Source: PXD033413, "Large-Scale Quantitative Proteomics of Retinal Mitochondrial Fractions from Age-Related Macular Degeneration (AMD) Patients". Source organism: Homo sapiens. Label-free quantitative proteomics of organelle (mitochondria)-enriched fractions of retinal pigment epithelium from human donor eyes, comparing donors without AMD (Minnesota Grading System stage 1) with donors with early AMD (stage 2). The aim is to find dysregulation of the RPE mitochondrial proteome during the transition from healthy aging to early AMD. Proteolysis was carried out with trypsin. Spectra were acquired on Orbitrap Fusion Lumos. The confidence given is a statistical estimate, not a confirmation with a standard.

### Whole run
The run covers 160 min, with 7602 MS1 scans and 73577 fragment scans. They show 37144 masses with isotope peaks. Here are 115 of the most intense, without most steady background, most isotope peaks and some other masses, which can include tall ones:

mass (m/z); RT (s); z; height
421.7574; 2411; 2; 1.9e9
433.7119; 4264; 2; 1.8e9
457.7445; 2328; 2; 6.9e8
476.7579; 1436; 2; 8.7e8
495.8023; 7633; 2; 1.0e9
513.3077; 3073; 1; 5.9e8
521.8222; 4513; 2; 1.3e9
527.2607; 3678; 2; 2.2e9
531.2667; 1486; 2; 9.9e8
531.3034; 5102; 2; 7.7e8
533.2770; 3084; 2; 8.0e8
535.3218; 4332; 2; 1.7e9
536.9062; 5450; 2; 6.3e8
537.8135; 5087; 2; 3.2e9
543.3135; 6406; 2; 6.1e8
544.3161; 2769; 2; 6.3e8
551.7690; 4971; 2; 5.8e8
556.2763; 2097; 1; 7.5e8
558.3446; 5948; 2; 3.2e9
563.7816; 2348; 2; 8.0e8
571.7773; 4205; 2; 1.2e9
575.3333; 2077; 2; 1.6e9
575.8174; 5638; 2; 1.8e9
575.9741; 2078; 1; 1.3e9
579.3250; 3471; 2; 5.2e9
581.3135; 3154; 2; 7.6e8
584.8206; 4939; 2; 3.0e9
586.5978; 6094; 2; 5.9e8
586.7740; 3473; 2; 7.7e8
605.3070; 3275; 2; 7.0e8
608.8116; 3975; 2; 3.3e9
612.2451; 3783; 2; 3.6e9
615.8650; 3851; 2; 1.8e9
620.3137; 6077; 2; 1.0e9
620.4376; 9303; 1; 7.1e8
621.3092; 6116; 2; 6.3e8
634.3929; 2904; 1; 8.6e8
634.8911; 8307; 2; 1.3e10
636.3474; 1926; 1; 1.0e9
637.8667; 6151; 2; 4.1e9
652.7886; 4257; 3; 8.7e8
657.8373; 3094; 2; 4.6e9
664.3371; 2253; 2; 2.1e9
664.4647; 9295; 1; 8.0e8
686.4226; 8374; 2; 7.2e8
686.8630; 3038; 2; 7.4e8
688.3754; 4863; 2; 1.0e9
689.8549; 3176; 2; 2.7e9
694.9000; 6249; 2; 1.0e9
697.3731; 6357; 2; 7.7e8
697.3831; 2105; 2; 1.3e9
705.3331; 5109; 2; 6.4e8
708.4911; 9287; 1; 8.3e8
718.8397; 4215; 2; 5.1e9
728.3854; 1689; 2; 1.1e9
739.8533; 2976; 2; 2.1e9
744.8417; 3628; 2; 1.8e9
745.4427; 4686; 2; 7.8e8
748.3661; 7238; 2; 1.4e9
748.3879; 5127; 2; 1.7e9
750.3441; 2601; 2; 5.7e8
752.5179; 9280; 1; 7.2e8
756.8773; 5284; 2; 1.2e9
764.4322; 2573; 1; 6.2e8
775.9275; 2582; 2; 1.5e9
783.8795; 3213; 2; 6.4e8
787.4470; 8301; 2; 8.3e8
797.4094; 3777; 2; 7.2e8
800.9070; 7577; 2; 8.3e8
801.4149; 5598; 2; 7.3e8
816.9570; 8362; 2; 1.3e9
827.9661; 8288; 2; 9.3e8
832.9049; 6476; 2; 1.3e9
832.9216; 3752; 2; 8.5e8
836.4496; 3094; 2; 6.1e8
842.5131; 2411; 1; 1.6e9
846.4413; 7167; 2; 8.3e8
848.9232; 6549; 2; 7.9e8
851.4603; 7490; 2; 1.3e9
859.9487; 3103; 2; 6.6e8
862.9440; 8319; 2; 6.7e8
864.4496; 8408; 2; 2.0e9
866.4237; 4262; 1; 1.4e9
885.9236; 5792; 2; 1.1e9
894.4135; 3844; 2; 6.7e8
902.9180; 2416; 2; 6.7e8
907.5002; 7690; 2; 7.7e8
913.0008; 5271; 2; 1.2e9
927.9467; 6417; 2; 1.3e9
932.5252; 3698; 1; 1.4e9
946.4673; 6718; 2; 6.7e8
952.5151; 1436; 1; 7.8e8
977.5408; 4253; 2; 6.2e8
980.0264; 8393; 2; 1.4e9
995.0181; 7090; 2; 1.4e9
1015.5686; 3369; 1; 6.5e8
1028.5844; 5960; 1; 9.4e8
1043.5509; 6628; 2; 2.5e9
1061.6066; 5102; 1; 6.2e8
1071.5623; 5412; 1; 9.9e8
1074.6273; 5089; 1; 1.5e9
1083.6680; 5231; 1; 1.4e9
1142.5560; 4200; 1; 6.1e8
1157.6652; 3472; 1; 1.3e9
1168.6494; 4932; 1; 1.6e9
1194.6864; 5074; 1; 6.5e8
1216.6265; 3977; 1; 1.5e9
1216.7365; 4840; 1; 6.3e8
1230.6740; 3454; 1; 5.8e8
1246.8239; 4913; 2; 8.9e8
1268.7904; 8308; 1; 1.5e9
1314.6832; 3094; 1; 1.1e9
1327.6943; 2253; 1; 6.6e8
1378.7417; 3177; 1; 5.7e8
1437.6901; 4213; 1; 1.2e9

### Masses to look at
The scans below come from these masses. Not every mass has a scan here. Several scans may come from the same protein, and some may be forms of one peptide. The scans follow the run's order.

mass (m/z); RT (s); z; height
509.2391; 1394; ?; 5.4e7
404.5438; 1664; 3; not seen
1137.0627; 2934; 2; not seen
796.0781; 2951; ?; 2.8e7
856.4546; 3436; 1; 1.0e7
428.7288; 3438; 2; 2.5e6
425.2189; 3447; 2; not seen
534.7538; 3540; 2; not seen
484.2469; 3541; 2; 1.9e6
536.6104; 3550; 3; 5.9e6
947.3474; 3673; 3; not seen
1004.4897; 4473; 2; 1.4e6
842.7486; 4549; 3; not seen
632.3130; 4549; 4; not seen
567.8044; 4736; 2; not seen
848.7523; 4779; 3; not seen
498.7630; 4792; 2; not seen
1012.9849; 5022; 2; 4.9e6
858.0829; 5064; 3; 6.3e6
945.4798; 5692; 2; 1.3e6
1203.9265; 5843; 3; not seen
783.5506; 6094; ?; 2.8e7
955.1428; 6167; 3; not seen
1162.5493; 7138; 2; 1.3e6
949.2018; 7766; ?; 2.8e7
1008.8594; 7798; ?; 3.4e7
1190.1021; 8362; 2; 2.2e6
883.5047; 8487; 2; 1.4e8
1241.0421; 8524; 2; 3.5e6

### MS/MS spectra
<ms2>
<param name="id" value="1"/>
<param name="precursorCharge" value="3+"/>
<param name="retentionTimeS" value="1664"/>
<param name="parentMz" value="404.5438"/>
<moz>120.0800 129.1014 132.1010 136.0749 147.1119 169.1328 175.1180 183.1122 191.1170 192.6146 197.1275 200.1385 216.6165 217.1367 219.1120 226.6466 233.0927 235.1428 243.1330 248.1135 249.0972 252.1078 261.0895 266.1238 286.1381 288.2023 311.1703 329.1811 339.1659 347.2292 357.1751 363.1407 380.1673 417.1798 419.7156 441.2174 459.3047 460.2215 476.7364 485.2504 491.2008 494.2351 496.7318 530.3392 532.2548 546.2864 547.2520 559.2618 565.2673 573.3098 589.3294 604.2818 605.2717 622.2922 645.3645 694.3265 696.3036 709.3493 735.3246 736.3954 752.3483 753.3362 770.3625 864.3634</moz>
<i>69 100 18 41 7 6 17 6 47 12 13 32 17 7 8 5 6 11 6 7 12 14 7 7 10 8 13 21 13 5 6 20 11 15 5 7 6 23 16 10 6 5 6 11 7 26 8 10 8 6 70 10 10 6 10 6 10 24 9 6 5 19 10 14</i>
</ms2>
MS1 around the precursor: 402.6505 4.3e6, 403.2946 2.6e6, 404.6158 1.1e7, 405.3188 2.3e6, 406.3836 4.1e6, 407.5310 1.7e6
Rank 1: AKEMLQHNQL
Confidence: 0.99
Assigned peaks: 132.10 is y1 | 183.11 is b2-NH3 | 200.14 is b2 | 243.13 is y2-NH3 | 311.17 is b3-H2O | 329.18 is b3 | 357.18 is y3-NH3 | 419.72 is b7^2 | 460.22 is b4 | 476.74 is b8^2 | 494.24 is y4-NH3 | 532.25 is b9-NH3^2 | 573.31 is b5 | 622.29 is y5-NH3

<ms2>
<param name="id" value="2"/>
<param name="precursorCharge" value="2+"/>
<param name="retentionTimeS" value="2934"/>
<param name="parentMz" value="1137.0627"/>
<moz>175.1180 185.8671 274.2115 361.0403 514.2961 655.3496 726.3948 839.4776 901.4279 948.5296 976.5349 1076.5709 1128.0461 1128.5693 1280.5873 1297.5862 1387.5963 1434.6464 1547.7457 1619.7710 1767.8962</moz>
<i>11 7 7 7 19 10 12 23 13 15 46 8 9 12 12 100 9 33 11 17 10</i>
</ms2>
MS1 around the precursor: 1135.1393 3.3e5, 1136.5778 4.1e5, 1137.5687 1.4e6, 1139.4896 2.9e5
Rank 1: HKELFALHPSPDEEEPIER
Confidence: 0.90
Assigned peaks: 175.12 is y1 | 514.30 is y4 | 655.35 is b5 | 726.39 is b6 | 839.48 is b7 | 901.43 is y7 | 976.53 is b8 | 1128.05 is precursor-H2O^2 | 1128.57 is precursor-NH3^2 | 1297.59 is y11 | 1434.65 is y12 | 1547.75 is y13

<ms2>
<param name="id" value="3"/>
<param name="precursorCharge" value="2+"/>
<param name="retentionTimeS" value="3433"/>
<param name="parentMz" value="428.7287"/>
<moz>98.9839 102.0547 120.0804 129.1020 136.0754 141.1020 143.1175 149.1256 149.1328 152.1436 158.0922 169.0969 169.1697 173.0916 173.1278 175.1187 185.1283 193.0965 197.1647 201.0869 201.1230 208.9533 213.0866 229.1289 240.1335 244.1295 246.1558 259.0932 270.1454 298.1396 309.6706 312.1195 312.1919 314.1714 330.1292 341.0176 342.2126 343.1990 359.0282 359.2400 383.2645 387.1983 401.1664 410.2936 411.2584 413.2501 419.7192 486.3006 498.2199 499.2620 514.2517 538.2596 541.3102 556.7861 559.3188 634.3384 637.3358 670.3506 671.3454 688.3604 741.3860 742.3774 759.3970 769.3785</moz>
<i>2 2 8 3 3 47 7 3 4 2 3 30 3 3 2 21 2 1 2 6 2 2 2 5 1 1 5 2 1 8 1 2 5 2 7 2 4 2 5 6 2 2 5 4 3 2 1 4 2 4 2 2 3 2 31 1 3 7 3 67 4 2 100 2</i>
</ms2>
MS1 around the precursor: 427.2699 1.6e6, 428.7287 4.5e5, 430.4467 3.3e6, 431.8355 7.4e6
Rank 1: PAEEALAR
Confidence: 0.99
Assigned peaks: 102.05 is Imm-E | 141.10 is a2 | 158.09 is y1-NH3 | 169.10 is b2 | 173.09 is AE-CO internal | 175.12 is y1 | 185.13 is AL internal | 201.09 is AE internal | 229.13 is y2-NH3 | 246.16 is y2 | 259.09 is EE internal | 270.15 is a3 | 298.14 is b3 | 312.12 is AEE-H2O internal | 314.17 is EAL internal | 330.13 is AEE internal | 342.21 is y3-NH3 | 359.24 is y3 | 401.17 is AEEA internal | 413.25 is y4-NH3 | 419.72 is precursor-H2O^2 | 498.22 is b5 | 541.31 is y5-H2O | 559.32 is y5 | 670.35 is y6-H2O | 688.36 is y6 | 741.39 is y7-H2O | 742.38 is y7-NH3 | 759.40 is y7

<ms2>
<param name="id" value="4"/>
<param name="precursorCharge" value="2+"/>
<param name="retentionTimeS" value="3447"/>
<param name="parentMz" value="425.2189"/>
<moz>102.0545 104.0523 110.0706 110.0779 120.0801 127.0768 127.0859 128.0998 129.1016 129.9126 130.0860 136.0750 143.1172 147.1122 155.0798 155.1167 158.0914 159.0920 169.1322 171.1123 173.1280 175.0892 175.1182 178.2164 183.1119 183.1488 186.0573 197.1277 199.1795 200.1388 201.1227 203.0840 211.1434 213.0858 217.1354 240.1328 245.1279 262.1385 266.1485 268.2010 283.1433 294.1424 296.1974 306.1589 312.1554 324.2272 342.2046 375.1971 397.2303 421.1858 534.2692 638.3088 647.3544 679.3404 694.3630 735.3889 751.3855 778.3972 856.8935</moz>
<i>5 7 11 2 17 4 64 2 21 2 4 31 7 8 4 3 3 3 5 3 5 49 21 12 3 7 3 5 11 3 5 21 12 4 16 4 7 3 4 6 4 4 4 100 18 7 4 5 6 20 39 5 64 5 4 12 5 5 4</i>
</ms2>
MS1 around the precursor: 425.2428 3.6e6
Rank 1: AMIIDMR
Confidence: 0.99
Assigned peaks: 104.05 is Imm-M | 158.09 is y1-NH3 | 175.09 is a2 | 175.12 is y1 | 203.08 is b2 | 306.16 is y2 | 342.20 is IID internal | 421.19 is y3 | 534.27 is y4 | 647.35 is y5 | 778.40 is y6

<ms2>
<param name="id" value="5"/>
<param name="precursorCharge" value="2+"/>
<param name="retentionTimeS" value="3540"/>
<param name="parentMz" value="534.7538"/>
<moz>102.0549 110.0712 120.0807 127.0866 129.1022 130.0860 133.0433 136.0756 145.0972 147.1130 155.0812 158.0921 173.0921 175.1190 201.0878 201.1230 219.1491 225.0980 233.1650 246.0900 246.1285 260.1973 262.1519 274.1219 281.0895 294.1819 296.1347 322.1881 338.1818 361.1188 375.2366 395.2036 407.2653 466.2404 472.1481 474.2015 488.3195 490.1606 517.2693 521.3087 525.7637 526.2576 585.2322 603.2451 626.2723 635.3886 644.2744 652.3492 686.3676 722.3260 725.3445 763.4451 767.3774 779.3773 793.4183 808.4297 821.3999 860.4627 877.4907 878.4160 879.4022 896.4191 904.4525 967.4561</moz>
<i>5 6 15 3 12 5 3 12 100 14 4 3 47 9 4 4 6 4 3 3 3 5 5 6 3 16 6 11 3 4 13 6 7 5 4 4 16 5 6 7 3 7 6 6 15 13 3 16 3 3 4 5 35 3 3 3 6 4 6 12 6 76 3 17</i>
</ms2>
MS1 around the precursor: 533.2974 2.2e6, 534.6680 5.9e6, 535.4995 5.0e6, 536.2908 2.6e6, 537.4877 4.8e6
Rank 1: TAEDMNLFK
Confidence: 0.99
Assigned peaks: 102.05 is Imm-E | 120.08 is Imm-F | 129.10 is y1-H2O | 130.09 is y1-NH3 | 145.10 is a2 | 147.11 is y1 | 155.08 is b2-H2O | 173.09 is b2 | 201.09 is AE internal | 246.09 is MN internal | 294.18 is y2 | 361.12 is DMN internal | 407.27 is y3 | 474.20 is DMNL internal | 490.16 is EDMN internal | 521.31 is y4 | 652.35 is y5 | 767.38 is y6 | 878.42 is y7-H2O | 896.42 is y7 | 967.46 is y8

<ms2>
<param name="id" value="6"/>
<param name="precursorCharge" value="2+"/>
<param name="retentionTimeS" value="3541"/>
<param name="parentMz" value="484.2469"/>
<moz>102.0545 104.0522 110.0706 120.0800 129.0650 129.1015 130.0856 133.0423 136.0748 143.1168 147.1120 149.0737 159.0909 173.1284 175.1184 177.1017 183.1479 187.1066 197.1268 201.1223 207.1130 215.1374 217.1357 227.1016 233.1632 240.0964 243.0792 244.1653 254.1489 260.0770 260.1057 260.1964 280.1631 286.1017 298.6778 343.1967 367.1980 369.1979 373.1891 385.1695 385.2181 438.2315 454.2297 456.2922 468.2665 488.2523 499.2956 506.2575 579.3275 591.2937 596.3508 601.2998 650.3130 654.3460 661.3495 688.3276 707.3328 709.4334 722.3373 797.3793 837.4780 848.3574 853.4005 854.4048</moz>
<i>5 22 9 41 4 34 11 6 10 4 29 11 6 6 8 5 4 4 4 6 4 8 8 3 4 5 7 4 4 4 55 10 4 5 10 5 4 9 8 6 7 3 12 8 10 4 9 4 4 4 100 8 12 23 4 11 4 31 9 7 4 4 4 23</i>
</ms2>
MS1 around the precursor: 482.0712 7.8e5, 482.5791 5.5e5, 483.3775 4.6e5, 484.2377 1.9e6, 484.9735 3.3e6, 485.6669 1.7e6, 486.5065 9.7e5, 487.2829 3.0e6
Rank 1: LGFGSYVD(-h2o)K
Confidence: 0.90
Assigned peaks: 120.08 is Imm-F | 129.10 is y1-H2O | 130.09 is y1-NH3 | 136.07 is Imm-Y | 143.12 is a2 | 147.11 is y1 | 227.10 is y2-NH3 | 343.20 is y3 | 488.25 is y4-H2O | 506.26 is y4 | 650.31 is y6 | 797.38 is y7 | 854.40 is y8

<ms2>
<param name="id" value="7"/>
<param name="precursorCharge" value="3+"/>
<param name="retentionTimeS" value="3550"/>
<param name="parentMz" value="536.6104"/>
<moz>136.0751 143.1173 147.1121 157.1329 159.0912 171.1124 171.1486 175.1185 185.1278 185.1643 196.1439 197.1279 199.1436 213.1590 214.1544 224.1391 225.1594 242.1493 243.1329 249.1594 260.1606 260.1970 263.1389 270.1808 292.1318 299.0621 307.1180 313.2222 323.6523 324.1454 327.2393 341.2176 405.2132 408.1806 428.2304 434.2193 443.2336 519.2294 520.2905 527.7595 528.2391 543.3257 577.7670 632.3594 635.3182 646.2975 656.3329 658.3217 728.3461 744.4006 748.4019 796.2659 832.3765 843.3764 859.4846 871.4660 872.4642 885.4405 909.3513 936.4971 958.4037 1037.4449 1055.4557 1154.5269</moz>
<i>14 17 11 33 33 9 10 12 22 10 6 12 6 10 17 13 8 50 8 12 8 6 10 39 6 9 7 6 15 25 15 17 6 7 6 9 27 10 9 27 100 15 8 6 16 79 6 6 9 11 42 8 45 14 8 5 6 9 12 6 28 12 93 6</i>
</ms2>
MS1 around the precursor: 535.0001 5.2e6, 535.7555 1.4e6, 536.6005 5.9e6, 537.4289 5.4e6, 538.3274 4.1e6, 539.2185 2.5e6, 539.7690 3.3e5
Rank 1: LAGIVVPN(deam)DGNC(cam)HLK
Confidence: 0.98
Assigned peaks: 147.11 is y1 | 157.13 is a2 | 185.13 is b2 | 214.15 is a3 | 224.14 is b3-H2O | 242.15 is b3 | 260.20 is y2 | 270.18 is GIV internal | 341.22 is AGIV internal | 519.23 is y9-H2O^2 | 528.24 is y9^2 | 577.77 is y10^2 | 728.35 is y6 | 843.38 is y7 | 958.40 is y8 | 1037.44 is y9-H2O | 1055.46 is y9 | 1154.53 is y10

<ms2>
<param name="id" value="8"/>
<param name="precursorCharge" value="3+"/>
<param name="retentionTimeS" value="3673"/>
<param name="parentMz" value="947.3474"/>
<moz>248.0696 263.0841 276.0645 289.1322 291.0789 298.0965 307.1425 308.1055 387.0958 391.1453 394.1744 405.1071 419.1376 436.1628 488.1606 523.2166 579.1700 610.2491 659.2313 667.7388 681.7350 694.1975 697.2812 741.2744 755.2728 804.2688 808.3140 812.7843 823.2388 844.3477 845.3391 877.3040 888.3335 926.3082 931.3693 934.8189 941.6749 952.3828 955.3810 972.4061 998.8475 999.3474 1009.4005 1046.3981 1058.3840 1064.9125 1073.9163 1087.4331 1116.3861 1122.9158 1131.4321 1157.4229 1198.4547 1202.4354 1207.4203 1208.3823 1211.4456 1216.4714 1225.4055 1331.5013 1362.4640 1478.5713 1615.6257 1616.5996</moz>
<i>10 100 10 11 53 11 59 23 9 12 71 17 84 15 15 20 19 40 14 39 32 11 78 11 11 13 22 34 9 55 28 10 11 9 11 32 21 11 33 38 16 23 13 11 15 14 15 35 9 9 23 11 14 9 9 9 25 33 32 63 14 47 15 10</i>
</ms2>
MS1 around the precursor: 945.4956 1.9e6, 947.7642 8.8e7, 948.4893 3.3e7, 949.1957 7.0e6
Rank 1: C(cam)FQ(-nh3)C(cam)DENKC(cam)HFDEDQFSSESC(cam)K
Confidence: 0.75
Assigned peaks: 248.07 is SC(cam) internal | 276.06 is C(cam)D internal | 289.13 is y2-H2O | 298.10 is C(cam)H internal | 307.14 is y2 | 308.11 is b2 | 387.10 is Q(-nh3)C(cam)D internal | 391.15 is a3 | 394.17 is y3 | 405.11 is C(cam)DE internal | 419.14 is b3 | 488.16 is DEDQ internal | 523.22 is y4 | 579.17 is b4 | 610.25 is y5 | 681.74 is b10^2 | 694.20 is b5 | 697.28 is y6 | 755.27 is b11^2 | 804.27 is b12-NH3^2 | 808.31 is y13^2 | 812.78 is b12^2 | 823.24 is b6 | 844.35 is y7 | 877.30 is b13^2 | 888.33 is y14^2 | 926.31 is b14-NH3^2 | 934.82 is b14^2 | 941.67 is precursor-NH3^3 | 952.38 is y15^2 | 955.38 is y8-NH3 | 972.41 is y8 | 998.85 is b15^2 | 999.35 is b15^2 isotope | 1009.40 is y16^2 | 1064.91 is y17-H2O^2 | 1073.92 is y17^2 | 1087.43 is y9 | 1122.92 is y18-NH3^2 | 1131.43 is y18^2 | 1198.45 is y10-H2O | 1202.44 is y19-H2O^2 | 1208.38 is b9-NH3 | 1211.45 is y19^2 | 1216.47 is y10 | 1225.41 is b9 | 1331.50 is y11 | 1362.46 is b10 | 1478.57 is y12 | 1615.63 is y13

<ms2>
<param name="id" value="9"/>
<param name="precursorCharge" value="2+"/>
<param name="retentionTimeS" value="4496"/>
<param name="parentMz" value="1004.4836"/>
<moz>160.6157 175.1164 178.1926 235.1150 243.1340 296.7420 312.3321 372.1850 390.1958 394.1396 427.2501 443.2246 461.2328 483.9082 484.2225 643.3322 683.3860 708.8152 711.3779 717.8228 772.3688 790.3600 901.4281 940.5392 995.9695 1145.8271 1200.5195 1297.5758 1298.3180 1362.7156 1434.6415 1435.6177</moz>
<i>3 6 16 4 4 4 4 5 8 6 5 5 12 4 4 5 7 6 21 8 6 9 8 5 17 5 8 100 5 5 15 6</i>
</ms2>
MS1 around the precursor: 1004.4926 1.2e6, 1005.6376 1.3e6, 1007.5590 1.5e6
Relative to scan 2, this peptide measures about 265.16 Da lighter. Shared peaks include scan 2's y1, y7, y11 and y12. Shifted by that mass: that scan's b5 to 390.20 (b3 here), b6 to 461.23 (b4 here), b8 to 711.38 (b6 here).
Rank 1: ELFALHPSPDEEEPIER
Confidence: 0.99
Assigned peaks: 175.12 is y1 | 235.12 is HP internal | 243.13 is b2 | 372.19 is b3-H2O | 390.20 is b3 | 443.22 is b4-H2O | 461.23 is b4 | 643.33 is y5 | 708.82 is y12-H2O^2 | 711.38 is b6 | 717.82 is y12^2 | 772.37 is y6 | 901.43 is y7 | 995.97 is precursor-NH3^2 | 1200.52 is y10 | 1297.58 is y11 | 1434.64 is y12

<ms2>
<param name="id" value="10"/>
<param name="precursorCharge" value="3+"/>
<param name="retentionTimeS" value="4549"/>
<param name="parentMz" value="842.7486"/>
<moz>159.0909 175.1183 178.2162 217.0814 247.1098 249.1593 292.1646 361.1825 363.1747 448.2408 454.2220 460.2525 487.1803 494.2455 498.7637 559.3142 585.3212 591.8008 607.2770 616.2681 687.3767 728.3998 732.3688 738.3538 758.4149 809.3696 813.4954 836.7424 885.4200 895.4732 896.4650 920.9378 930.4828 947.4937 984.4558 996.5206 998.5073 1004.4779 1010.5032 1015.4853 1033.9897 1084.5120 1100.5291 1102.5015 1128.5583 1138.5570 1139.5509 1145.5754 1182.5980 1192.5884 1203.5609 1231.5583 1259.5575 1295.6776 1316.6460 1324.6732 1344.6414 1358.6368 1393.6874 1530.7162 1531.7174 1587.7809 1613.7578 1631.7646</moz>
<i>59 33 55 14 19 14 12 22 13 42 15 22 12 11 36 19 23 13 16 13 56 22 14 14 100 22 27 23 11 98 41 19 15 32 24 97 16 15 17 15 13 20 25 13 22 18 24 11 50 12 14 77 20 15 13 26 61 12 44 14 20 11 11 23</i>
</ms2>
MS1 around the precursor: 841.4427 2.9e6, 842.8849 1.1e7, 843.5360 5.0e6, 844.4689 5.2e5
Rank 1: IYSRPDD(-h2o)SVSELWTHAQVVGER
Confidence: 0.65
Also possible: IYSRPDDS(-h2o)VSELWTHAQVVGER, 0.15; IYSRPD(-h2o)DSVSELWTHAQVVGER, 0.05
These differ only in where the modification sits.
Assigned peaks under the best match: 159.09 is Imm-W | 175.12 is y1 | 217.08 is SE internal | 249.16 is a2 | 361.18 is y3 | 448.24 is y8^2 | 460.25 is y4 | 498.76 is y9^2 | 559.31 is y5 | 591.80 is y10^2 | 607.28 is b11-H2O^2 | 687.38 is y6 | 732.37 is b6 | 758.41 is y7 | 836.74 is precursor-H2O^3 | 895.47 is y8 | 984.46 is b17^2 | 996.52 is y9 | 1015.49 is b9 | 1033.99 is b18^2 | 1084.51 is b10-H2O | 1102.50 is b10 | 1182.60 is y10 | 1203.56 is a11 | 1231.56 is b11 | 1295.68 is y11 | 1316.65 is a12 | 1344.64 is b12 | 1530.72 is b13 | 1531.72 is b13 isotope | 1613.76 is b14-H2O | 1631.76 is b14

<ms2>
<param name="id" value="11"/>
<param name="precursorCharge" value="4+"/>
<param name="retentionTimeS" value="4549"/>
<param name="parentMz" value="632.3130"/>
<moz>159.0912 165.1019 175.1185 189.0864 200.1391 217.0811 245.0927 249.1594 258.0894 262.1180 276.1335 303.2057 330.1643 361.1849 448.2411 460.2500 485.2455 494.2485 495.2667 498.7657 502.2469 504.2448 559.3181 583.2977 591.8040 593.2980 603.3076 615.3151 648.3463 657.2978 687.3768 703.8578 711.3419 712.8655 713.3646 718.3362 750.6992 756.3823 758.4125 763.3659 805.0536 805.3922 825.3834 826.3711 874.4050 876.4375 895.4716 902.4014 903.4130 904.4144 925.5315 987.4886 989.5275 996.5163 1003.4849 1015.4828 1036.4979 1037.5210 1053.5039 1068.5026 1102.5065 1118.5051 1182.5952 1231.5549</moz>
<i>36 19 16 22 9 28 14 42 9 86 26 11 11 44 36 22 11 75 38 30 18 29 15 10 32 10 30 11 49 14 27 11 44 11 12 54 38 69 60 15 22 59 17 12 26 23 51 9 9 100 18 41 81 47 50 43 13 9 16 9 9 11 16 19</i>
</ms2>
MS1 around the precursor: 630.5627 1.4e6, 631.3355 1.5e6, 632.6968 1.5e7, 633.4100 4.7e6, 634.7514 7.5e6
Rank 1: IYSRPD(-h2o)DSVSELWTHAQVVGER
Confidence: 0.35
Also possible: IYSRPDD(-h2o)SVSELWTHAQVVGER, 0.35; IYS(-h2o)RPDDSVSELWTHAQVVGER, 0.10; IYSRPDDS(-h2o)VSELWTHAQVVGER, 0.10
These differ only in where the modification sits.
Assigned peaks under the best match: 159.09 is Imm-W | 175.12 is y1 | 189.09 is SE-CO internal | 217.08 is SE internal | 249.16 is a2 | 330.16 is SEL internal | 361.18 is y3 | 448.24 is y8^2 | 460.25 is y4 | 498.77 is y9^2 | 559.32 is y5 | 591.80 is y10^2 | 648.35 is y11^2 | 687.38 is y6 | 703.86 is y12-H2O^2 | 712.87 is y12^2 | 713.36 is y12^2 isotope | 750.70 is y20^3 | 756.38 is y13^2 | 758.41 is y7 | 805.05 is y21^3 | 805.39 is y21^3 isotope | 895.47 is y8 | 987.49 is a9 | 996.52 is y9 | 1015.48 is b9 | 1102.51 is b10 | 1182.60 is y10 | 1231.55 is b11

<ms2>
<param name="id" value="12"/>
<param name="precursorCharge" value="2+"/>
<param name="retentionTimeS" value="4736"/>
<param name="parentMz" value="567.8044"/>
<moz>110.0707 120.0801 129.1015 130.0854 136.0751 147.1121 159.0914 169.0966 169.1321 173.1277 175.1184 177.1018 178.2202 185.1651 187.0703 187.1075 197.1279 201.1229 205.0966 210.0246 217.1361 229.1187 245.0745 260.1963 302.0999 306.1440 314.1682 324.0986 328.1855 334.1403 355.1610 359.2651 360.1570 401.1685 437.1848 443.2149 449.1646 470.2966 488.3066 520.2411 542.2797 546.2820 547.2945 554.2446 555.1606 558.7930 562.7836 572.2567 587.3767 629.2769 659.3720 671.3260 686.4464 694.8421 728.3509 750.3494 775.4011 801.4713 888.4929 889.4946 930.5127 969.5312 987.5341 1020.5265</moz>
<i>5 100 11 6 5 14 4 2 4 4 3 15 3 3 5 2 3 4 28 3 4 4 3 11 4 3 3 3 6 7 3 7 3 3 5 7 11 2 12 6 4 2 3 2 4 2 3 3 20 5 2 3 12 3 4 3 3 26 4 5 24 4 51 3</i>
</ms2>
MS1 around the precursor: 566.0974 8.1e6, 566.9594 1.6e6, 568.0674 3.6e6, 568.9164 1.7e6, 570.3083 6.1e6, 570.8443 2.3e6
Rank 1: FGEDVVEVIK
Confidence: 0.99
Assigned peaks: 120.08 is Imm-F | 129.10 is y1-H2O | 130.09 is y1-NH3 | 147.11 is y1 | 177.10 is a2 | 187.07 is GE internal | 201.12 is VE-CO internal | 205.10 is b2 | 229.12 is VE internal | 245.07 is ED internal | 260.20 is y2 | 302.10 is GED internal | 306.14 is a3 | 314.17 is DVV internal | 328.19 is VVE internal | 334.14 is b3 | 359.27 is y3 | 401.17 is GEDV internal | 443.21 is EDVV internal | 449.16 is b4 | 470.30 is y4-H2O | 488.31 is y4 | 587.38 is y5 | 686.45 is y6 | 801.47 is y7 | 930.51 is y8 | 969.53 is y9-H2O | 987.53 is y9

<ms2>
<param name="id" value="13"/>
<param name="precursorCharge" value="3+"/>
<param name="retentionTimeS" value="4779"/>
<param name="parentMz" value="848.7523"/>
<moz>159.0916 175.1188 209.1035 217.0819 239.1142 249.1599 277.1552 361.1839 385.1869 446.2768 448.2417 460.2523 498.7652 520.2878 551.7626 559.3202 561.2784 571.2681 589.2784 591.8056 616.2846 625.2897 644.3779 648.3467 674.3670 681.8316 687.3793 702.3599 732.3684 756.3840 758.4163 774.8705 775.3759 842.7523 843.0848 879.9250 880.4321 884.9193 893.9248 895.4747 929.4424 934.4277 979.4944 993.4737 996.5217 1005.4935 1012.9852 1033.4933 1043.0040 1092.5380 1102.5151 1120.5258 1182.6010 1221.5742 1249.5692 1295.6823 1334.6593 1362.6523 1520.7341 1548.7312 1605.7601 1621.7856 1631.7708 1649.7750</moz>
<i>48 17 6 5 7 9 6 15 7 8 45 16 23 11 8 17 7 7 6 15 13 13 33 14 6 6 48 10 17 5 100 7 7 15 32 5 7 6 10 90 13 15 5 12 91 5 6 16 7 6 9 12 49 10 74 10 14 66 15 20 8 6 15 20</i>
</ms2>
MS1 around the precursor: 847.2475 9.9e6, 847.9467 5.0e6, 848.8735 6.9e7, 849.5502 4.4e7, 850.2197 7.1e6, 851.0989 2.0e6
Rank 1: IYSRPDDSVSELWTHAQVVGER
Confidence: 0.99
Assigned peaks: 159.09 is Imm-W | 175.12 is y1 | 209.10 is HA internal | 217.08 is SE internal | 239.11 is TH internal | 249.16 is a2 | 277.16 is b2 | 361.18 is y3 | 448.24 is y8^2 | 460.25 is y4 | 498.77 is y9^2 | 520.29 is b4 | 551.76 is b10-H2O^2 | 559.32 is y5 | 591.81 is y10^2 | 616.28 is b11-H2O^2 | 625.29 is b11^2 | 648.35 is y11^2 | 681.83 is b12^2 | 687.38 is y6 | 732.37 is b6 | 756.38 is y13^2 | 758.42 is y7 | 774.87 is b13^2 | 775.38 is b13^2 isotope | 842.75 is precursor-H2O^3 | 843.08 is precursor-NH3^3 | 884.92 is b15-H2O^2 | 893.92 is b15^2 | 895.47 is y8 | 929.44 is b16^2 | 934.43 is b8 | 979.49 is y9-NH3 | 993.47 is b17^2 | 996.52 is y9 | 1005.49 is a9 | 1012.99 is y18^2 | 1033.49 is b9 | 1043.00 is b18^2 | 1092.54 is b19^2 | 1102.52 is b10-H2O | 1120.53 is b10 | 1182.60 is y10 | 1221.57 is a11 | 1249.57 is b11 | 1295.68 is y11 | 1334.66 is a12 | 1362.65 is b12 | 1520.73 is a13 | 1548.73 is b13 | 1621.79 is a14 | 1631.77 is b14-H2O | 1649.78 is b14

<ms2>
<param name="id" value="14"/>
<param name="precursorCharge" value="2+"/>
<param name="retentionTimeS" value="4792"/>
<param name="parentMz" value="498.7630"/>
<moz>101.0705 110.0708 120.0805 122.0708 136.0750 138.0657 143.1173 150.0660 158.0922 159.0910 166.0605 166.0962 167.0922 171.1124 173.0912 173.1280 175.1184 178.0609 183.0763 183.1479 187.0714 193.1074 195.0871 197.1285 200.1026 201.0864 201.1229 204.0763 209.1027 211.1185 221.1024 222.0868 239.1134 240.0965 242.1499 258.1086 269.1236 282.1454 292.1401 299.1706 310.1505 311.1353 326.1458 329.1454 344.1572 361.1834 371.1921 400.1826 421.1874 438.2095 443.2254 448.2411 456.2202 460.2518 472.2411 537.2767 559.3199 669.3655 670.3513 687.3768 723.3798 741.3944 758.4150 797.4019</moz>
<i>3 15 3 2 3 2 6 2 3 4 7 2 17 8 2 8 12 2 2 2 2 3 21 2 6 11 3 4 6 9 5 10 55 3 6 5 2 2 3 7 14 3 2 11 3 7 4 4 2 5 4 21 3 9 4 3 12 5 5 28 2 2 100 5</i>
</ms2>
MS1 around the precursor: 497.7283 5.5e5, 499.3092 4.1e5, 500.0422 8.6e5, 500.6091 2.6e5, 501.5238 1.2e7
Compared with scan 13, the neutral mass is about 1547.72 Da lighter. Shared peaks include scan 13's y1, y3, y4, y5, y6, y7 and y8^2.
Rank 1: THAQVVGER
Confidence: 0.99
Assigned peaks: 101.07 is Imm-Q | 110.07 is Imm-H | 158.09 is y1-NH3 | 175.12 is y1 | 187.07 is GE internal | 200.10 is AQ internal | 209.10 is HA internal | 211.12 is a2 | 221.10 is b2-H2O | 239.11 is b2 | 292.14 is b3-H2O | 299.17 is AQV internal | 310.15 is b3 | 344.16 is y3-NH3 | 361.18 is y3 | 421.19 is b4-NH3 | 438.21 is b4 | 443.23 is y4-NH3 | 448.24 is y8^2 | 460.25 is y4 | 537.28 is b5 | 559.32 is y5 | 669.37 is y6-H2O | 670.35 is y6-NH3 | 687.38 is y6 | 741.39 is y7-NH3 | 758.42 is y7

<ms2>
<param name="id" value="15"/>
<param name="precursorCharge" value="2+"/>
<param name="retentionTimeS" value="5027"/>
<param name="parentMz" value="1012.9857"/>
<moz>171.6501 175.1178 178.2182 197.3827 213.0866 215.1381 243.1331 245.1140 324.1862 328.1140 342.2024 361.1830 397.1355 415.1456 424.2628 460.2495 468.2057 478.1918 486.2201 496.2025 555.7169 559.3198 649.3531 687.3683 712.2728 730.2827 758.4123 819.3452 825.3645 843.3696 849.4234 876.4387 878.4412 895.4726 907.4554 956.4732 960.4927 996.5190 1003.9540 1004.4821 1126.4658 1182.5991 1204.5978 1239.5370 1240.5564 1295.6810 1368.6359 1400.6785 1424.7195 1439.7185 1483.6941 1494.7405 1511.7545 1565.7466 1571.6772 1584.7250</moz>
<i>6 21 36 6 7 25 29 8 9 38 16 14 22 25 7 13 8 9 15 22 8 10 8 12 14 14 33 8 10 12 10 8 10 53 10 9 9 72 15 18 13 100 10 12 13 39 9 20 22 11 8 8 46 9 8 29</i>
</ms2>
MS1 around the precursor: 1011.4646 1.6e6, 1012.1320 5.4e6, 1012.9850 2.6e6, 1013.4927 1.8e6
Against scan 13, this peptide measures about 519.28 Da lighter. Shared peaks include scan 13's y4, y5, y6, y7, y8, y9, y10 and y11. Moved by the same mass: that scan's b6 to 213.09 (b2 here), b8 to 415.15 (b4 here), b11 to 730.28 (b7 here), b12 to 843.37 (b8 here).
Rank 1: PDDSVSELWTHAQVVGER
Confidence: 0.99
Assigned peaks: 175.12 is y1 | 213.09 is b2 | 215.14 is EL-CO internal | 243.13 is EL internal | 328.11 is b3 | 361.18 is y3 | 397.14 is b4-H2O | 415.15 is b4 | 460.25 is y4 | 496.20 is b5-H2O | 559.32 is y5 | 687.37 is y6 | 712.27 is b7-H2O | 730.28 is b7 | 758.41 is y7 | 825.36 is b8-H2O | 843.37 is b8 | 849.42 is y15^2 | 878.44 is y8-NH3 | 895.47 is y8 | 996.52 is y9 | 1004.48 is precursor-NH3^2 | 1182.60 is y10 | 1295.68 is y11 | 1424.72 is y12 | 1494.74 is y13-NH3 | 1511.75 is y13

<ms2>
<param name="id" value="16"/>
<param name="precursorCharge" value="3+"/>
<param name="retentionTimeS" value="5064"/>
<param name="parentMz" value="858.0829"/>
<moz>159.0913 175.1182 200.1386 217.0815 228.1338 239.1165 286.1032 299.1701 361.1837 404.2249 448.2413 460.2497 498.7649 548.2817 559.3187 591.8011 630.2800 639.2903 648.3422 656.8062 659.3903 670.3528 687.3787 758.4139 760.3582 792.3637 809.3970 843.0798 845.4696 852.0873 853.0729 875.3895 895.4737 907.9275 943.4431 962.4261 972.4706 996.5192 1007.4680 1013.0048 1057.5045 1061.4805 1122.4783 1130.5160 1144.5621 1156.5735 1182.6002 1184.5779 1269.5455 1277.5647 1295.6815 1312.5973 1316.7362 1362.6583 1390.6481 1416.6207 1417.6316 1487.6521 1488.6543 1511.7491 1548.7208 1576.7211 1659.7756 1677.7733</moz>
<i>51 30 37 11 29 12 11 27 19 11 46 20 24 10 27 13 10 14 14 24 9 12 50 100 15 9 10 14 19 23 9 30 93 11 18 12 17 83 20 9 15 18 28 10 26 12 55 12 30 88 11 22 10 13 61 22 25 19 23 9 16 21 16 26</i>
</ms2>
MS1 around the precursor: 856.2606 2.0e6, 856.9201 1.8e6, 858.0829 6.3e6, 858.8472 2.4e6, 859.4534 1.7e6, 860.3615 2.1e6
Against scan 13, the neutral mass is about 27.99 Da heavier. Shared peaks include that scan's y8, y8^2, y9, y9^2, y10, y10^2, y11 and y11^2. Shifted by that mass: that scan's b4 to 548.28, b6 to 760.36, b8 to 962.43, b9 to 1061.48, b11 to 1277.56.
Rank 1: IYS(fo)RPDDSVSELWTHAQVVGER
Confidence: 0.70
Also possible: (fo)-IYSRPDDSVSELWTHAQVVGER, 0.15
These differ only in where the modification sits.
Assigned peaks under the best match: 159.09 is Imm-W | 175.12 is y1 | 200.14 is QV-CO internal | 217.08 is SE internal | 228.13 is QV internal | 299.17 is AQV internal | 361.18 is y3 | 448.24 is y8^2 | 460.25 is y4 | 498.76 is y9^2 | 548.28 is b4 | 559.32 is y5 | 591.80 is y10^2 | 630.28 is b11-H2O^2 | 639.29 is b11^2 | 648.34 is y11^2 | 670.35 is y6-NH3 | 687.38 is y6 | 758.41 is y7 | 760.36 is b6 | 852.09 is precursor-H2O^3 | 875.39 is b7 | 895.47 is y8 | 907.93 is b15^2 | 943.44 is b16^2 | 962.43 is b8 | 996.52 is y9 | 1007.47 is b17^2 | 1061.48 is b9 | 1130.52 is b10-H2O | 1182.60 is y10 | 1277.56 is b11 | 1295.68 is y11 | 1362.66 is a12 | 1390.65 is b12 | 1511.75 is y13 | 1576.72 is b13 | 1659.78 is b14-H2O | 1677.77 is b14

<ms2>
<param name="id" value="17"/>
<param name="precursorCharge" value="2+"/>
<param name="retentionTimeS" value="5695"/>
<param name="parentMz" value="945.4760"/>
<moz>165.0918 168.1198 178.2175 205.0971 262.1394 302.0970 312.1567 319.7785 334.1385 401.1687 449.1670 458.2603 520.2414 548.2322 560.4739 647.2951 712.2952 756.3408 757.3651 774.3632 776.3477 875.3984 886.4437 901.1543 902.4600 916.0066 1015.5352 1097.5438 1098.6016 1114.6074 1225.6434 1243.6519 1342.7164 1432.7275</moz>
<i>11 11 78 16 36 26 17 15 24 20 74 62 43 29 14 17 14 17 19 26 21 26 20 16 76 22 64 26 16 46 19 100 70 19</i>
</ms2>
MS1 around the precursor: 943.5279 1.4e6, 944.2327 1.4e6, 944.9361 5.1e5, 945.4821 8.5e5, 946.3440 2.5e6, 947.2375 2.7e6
Against scan 12, this peptide measures about 755.34 Da heavier. Recurring here: that scan's b2, b3 and b4. Shifted by that mass: scan 12's y1 to 902.46 (y8 here), y2 to 1015.54 (y9 here), y3 to 1114.61 (y10 here), y4 to 1243.65 (y11 here), y5 to 1342.72 (y12 here).
Rank 1: FGEDVVEVIKDSNPVDK
Confidence: 0.99
Assigned peaks: 205.10 is b2 | 262.14 is y2 | 302.10 is GED internal | 312.16 is PVD internal | 334.14 is b3 | 401.17 is GEDV internal | 449.17 is b4 | 458.26 is y4 | 520.24 is a5 | 548.23 is b5 | 647.30 is b6 | 756.34 is y7-H2O | 774.36 is y7 | 776.35 is b7 | 902.46 is y8 | 1015.54 is y9 | 1114.61 is y10 | 1225.64 is y11-H2O | 1243.65 is y11 | 1342.72 is y12

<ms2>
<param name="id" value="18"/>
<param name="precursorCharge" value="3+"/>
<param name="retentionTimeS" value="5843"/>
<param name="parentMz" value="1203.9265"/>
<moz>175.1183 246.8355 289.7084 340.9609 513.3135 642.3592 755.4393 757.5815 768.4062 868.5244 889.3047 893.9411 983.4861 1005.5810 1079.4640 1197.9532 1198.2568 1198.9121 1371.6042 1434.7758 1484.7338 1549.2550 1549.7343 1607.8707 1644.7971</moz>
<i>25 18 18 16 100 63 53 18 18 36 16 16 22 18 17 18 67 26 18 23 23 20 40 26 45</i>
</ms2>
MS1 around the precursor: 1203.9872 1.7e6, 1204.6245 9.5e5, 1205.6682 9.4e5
Rank 1: TTTWTRPIMQLAEDGASGSATNSNNHLIEPQIR
Confidence: 0.90
Assigned peaks: 175.12 is y1 | 513.31 is y4 | 642.36 is y5 | 755.44 is y6 | 768.41 is y13^2 | 868.52 is y7 | 983.49 is y19^2 | 1005.58 is y8 | 1198.26 is precursor-NH3^3 | 1484.73 is b28^2 | 1549.26 is b29^2 | 1644.80 is b14

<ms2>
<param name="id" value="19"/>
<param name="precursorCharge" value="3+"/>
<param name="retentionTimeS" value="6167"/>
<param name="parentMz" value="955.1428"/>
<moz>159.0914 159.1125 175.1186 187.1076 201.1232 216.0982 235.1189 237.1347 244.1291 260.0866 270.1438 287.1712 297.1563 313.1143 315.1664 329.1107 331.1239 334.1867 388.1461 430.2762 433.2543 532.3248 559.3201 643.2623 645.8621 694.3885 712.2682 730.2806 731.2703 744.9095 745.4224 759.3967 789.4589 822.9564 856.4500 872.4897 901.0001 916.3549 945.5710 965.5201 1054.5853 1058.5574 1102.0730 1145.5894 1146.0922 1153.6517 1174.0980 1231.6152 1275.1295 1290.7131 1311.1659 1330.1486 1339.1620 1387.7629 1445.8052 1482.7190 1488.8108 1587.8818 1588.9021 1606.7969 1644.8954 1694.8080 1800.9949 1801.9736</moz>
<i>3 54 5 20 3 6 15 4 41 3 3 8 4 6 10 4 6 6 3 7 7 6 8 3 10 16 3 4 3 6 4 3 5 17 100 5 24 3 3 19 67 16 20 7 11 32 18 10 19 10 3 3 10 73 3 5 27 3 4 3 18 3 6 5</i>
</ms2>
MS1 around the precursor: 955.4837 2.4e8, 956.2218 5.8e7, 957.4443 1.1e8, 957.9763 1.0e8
Against scan 3, this peptide measures about 2006.96 Da heavier. Recurring here: scan 3's y1, y5 and y7.
Rank 1: SVGASDGSSWEGVGVTPHVVVPAEEALAR
Confidence: 0.99
Assigned peaks: 159.09 is Imm-W | 159.11 is a2 | 175.12 is y1 | 187.11 is b2 | 201.12 is VT internal | 216.10 is GAS internal | 235.12 is PH internal | 237.13 is HV internal | 244.13 is b3 | 260.09 is SDG internal | 287.17 is a4 | 297.16 is b4-H2O | 315.17 is b4 | 331.12 is GASD internal | 334.19 is PHV internal | 430.28 is y4 | 433.25 is PHVV internal | 532.32 is PHVVV internal | 559.32 is y5 | 643.26 is b8-H2O | 645.86 is y12^2 | 694.39 is y13^2 | 744.91 is y14^2 | 759.40 is y7 | 822.96 is y16^2 | 856.45 is y8 | 872.49 is y17^2 | 901.00 is y18^2 | 965.52 is y19^2 | 1054.59 is y10 | 1058.56 is y20^2 | 1102.07 is y21^2 | 1145.59 is y22^2 | 1146.09 is y22^2 isotope | 1153.65 is y11 | 1174.10 is y23^2 | 1231.62 is y24^2 | 1275.13 is y25^2 | 1290.71 is y12 | 1330.15 is y27-H2O^2 | 1339.16 is y27^2 | 1387.76 is y13 | 1488.81 is y14 | 1587.88 is y15 | 1644.90 is y16 | 1800.99 is y18

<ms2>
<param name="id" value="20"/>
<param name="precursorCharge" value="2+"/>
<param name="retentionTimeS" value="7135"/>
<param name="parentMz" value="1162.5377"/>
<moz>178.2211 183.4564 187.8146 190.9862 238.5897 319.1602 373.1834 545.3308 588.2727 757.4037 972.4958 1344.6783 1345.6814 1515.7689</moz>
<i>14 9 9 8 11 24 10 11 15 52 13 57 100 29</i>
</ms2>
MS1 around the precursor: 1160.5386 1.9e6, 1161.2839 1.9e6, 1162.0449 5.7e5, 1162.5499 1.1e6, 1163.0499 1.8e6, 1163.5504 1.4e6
Rank 1: EMYDDGVGLPFQSQPDLIGDK
Confidence: 0.90
Assigned peaks: 319.16 is y3 | 373.18 is PFQ internal | 545.33 is y5 | 588.27 is PFQSQ internal | 757.40 is y7 | 972.50 is y9 | 1344.68 is y12

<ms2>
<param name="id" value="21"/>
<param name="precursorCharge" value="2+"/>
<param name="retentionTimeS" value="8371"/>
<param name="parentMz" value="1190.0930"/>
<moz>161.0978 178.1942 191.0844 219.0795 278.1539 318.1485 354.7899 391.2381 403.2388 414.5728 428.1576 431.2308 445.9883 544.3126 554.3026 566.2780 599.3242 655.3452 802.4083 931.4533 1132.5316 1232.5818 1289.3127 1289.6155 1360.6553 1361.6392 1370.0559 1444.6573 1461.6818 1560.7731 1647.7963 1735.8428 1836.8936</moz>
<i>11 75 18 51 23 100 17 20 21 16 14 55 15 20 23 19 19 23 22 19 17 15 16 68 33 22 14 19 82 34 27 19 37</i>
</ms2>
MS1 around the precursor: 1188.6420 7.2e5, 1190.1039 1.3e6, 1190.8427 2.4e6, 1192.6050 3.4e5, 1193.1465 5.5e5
Rank 1: SMVILTSSVTAGTAEEFTYIMK
Confidence: 0.99
Assigned peaks: 191.08 is a2 | 219.08 is b2 | 278.15 is y2 | 318.15 is b3 | 391.24 is y3 | 403.24 is a4 | 431.23 is b4 | 544.31 is b5 | 554.30 is y4 | 655.35 is y5 | 802.41 is y6 | 931.45 is y7 | 1232.58 is y10 | 1289.62 is y11 | 1360.66 is y12 | 1444.66 is y13-NH3 | 1461.68 is y13 | 1560.77 is y14 | 1647.80 is y15

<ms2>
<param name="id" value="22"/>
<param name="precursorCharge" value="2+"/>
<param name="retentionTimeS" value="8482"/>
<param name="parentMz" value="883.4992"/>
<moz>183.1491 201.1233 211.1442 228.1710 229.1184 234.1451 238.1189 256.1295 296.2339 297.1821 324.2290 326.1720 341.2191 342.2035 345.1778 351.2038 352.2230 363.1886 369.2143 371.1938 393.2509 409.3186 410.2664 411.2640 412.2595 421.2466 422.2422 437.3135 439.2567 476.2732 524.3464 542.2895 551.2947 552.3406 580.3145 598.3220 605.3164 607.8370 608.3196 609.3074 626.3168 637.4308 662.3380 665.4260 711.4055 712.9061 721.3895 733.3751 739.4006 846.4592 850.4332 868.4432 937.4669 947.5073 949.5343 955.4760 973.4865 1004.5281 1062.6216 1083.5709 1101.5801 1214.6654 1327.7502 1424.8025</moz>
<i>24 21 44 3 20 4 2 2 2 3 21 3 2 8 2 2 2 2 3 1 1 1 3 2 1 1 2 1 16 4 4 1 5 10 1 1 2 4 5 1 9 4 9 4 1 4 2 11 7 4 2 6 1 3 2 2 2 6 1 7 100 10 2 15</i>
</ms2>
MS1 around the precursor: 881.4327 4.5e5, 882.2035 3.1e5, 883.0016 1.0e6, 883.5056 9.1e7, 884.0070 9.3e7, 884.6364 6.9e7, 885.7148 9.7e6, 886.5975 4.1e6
Rank 1: DLLPLLPGTIAGEIESK
Confidence: 0.99
Assigned peaks: 183.15 is LP-CO internal | 201.12 is a2 | 211.14 is LP internal | 229.12 is b2 | 234.15 is y2 | 238.12 is PGT-H2O internal | 256.13 is PGT internal | 324.23 is LLP internal | 342.20 is b3 | 345.18 is y3-H2O | 363.19 is y3 | 369.21 is LPGT internal | 371.19 is IAGE internal | 411.26 is a4 | 421.25 is b4-H2O | 437.31 is LLPL internal | 439.26 is b4 | 476.27 is y4 | 524.35 is a5 | 542.29 is y11-H2O^2 | 551.29 is y11^2 | 552.34 is b5 | 605.32 is y5 | 607.84 is y12^2 | 637.43 is a6 | 662.34 is y6 | 665.43 is b6 | 712.91 is y14^2 | 733.38 is y7 | 846.46 is y8 | 947.51 is y9 | 1004.53 is y10 | 1083.57 is y11-H2O | 1101.58 is y11 | 1214.67 is y12 | 1327.75 is y13 | 1424.80 is y14

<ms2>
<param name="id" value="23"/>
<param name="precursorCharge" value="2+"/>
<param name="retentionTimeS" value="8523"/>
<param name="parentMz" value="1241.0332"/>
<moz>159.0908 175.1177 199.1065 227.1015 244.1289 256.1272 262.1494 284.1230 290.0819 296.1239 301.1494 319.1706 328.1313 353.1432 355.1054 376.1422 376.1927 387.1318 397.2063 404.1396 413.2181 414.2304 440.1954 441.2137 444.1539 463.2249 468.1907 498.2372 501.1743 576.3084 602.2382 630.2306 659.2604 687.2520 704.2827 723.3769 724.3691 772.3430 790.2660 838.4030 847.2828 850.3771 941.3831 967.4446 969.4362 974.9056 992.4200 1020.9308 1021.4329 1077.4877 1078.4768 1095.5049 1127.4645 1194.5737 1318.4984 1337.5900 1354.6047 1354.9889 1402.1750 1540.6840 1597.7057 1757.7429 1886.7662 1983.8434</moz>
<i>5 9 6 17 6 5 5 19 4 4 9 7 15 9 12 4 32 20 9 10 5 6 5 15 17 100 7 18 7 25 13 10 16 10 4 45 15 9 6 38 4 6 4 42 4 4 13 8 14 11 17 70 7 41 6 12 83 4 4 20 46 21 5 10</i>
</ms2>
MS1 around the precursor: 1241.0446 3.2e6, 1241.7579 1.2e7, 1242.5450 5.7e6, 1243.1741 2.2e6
Rank 1: C(pyrocam)LALGPEC(cam)GWC(cam)VQEDFISGGSR
Confidence: 0.70
Assigned peaks: 159.09 is Imm-W | 175.12 is y1 | 199.11 is PE-CO internal | 227.10 is PE internal | 262.15 is y2 | 284.12 is GPE internal | 290.08 is EC(cam) internal | 319.17 is y3 | 328.13 is b3 | 376.19 is y4 | 387.13 is PEC(cam) internal | 397.21 is LGPE internal | 404.14 is C(cam)GW internal | 413.22 is a4 | 441.21 is b4 | 444.15 is GPEC(cam) internal | 463.22 is y5 | 498.24 is b5 | 576.31 is y6 | 630.23 is PEC(cam)GW internal | 723.38 is y7 | 790.27 is PEC(cam)GWC(cam) internal | 838.40 is y8 | 941.38 is b9 | 967.44 is y9 | 992.42 is y17^2 | 1020.93 is y18^2 | 1021.43 is y18^2 isotope | 1078.48 is y10-NH3 | 1095.50 is y10 | 1127.46 is b10 | 1194.57 is y11 | 1337.59 is y12-NH3 | 1354.60 is y12 | 1540.68 is y13 | 1597.71 is y14 | 1757.74 is y15 | 1886.77 is y16 | 1983.84 is y17

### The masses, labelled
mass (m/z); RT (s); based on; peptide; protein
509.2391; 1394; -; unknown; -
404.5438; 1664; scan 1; AKEMLQHNQL; RBP3
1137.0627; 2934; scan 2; HKELFALHPSPDEEEPIER; DOCK7
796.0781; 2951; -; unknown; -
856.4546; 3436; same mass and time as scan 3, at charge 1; PAEEALAR; RBP3
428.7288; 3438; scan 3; PAEEALAR; RBP3
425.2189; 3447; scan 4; AMIIDMR; RBP3
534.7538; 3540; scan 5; TAEDMNLFK; FADS2
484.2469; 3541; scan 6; LGFGSYVD(-h2o)K; ITGB8
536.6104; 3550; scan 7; LAGIVVPN(deam)DGNC(cam)HLK; ITGB8
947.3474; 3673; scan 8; C(cam)FQ(-nh3)C(cam)DENKC(cam)HFDEDQFSSESC(cam)K (uncertain); ITGB8, if the peptide is right
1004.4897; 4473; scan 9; ELFALHPSPDEEEPIER; DOCK7
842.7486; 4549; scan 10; IYSRPDD(-h2o)SVSELWTHAQVVGER (site uncertain); RBP3
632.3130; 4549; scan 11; IYSRPD(-h2o)DSVSELWTHAQVVGER (site uncertain); RBP3
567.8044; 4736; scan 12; FGEDVVEVIK; DOCK7
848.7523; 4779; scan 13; IYSRPDDSVSELWTHAQVVGER; RBP3
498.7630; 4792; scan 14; THAQVVGER; RBP3
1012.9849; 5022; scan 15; PDDSVSELWTHAQVVGER; RBP3
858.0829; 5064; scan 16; IYS(fo)RPDDSVSELWTHAQVVGER (site uncertain); RBP3
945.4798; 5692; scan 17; FGEDVVEVIKDSNPVDK; DOCK7
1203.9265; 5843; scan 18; TTTWTRPIMQLAEDGASGSATNSNNHLIEPQIR; NEDD4L
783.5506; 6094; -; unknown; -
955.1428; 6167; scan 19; SVGASDGSSWEGVGVTPHVVVPAEEALAR; RBP3
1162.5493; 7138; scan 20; EMYDDGVGLPFQSQPDLIGDK; OGA
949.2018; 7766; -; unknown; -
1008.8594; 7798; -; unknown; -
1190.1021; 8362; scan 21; SMVILTSSVTAGTAEEFTYIMK; RBP3
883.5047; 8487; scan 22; DLLPLLPGTIAGEIESK; ITGB8
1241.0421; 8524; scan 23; C(pyrocam)LALGPEC(cam)GWC(cam)VQEDFISGGSR (uncertain); ITGB8, if the peptide is right

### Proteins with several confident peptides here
- Scans 1, 3, 4, 10, 11, 13, 14, 15, 16, 19 and 21: 8 peptides of Retinol-binding protein 3 (RBP3, P10745). These scans cover residues 1076-1082, 1111-1132, 1138-1159 and 1197-1235 of its 1247 residues.
- Scans 2, 9, 12 and 17: 4 peptides of Dedicator of cytokinesis protein 7 (DOCK7, Q96N67). These scans cover residues 232-250 and 1885-1901 of its 2140 residues.
- Scans 6, 7 and 22: 3 peptides of Integrin beta-8 (ITGB8, P26012). These scans cover residues 186-194, 296-310 and 353-369 of its 769 residues. Scans 8 and 23 may belong here too.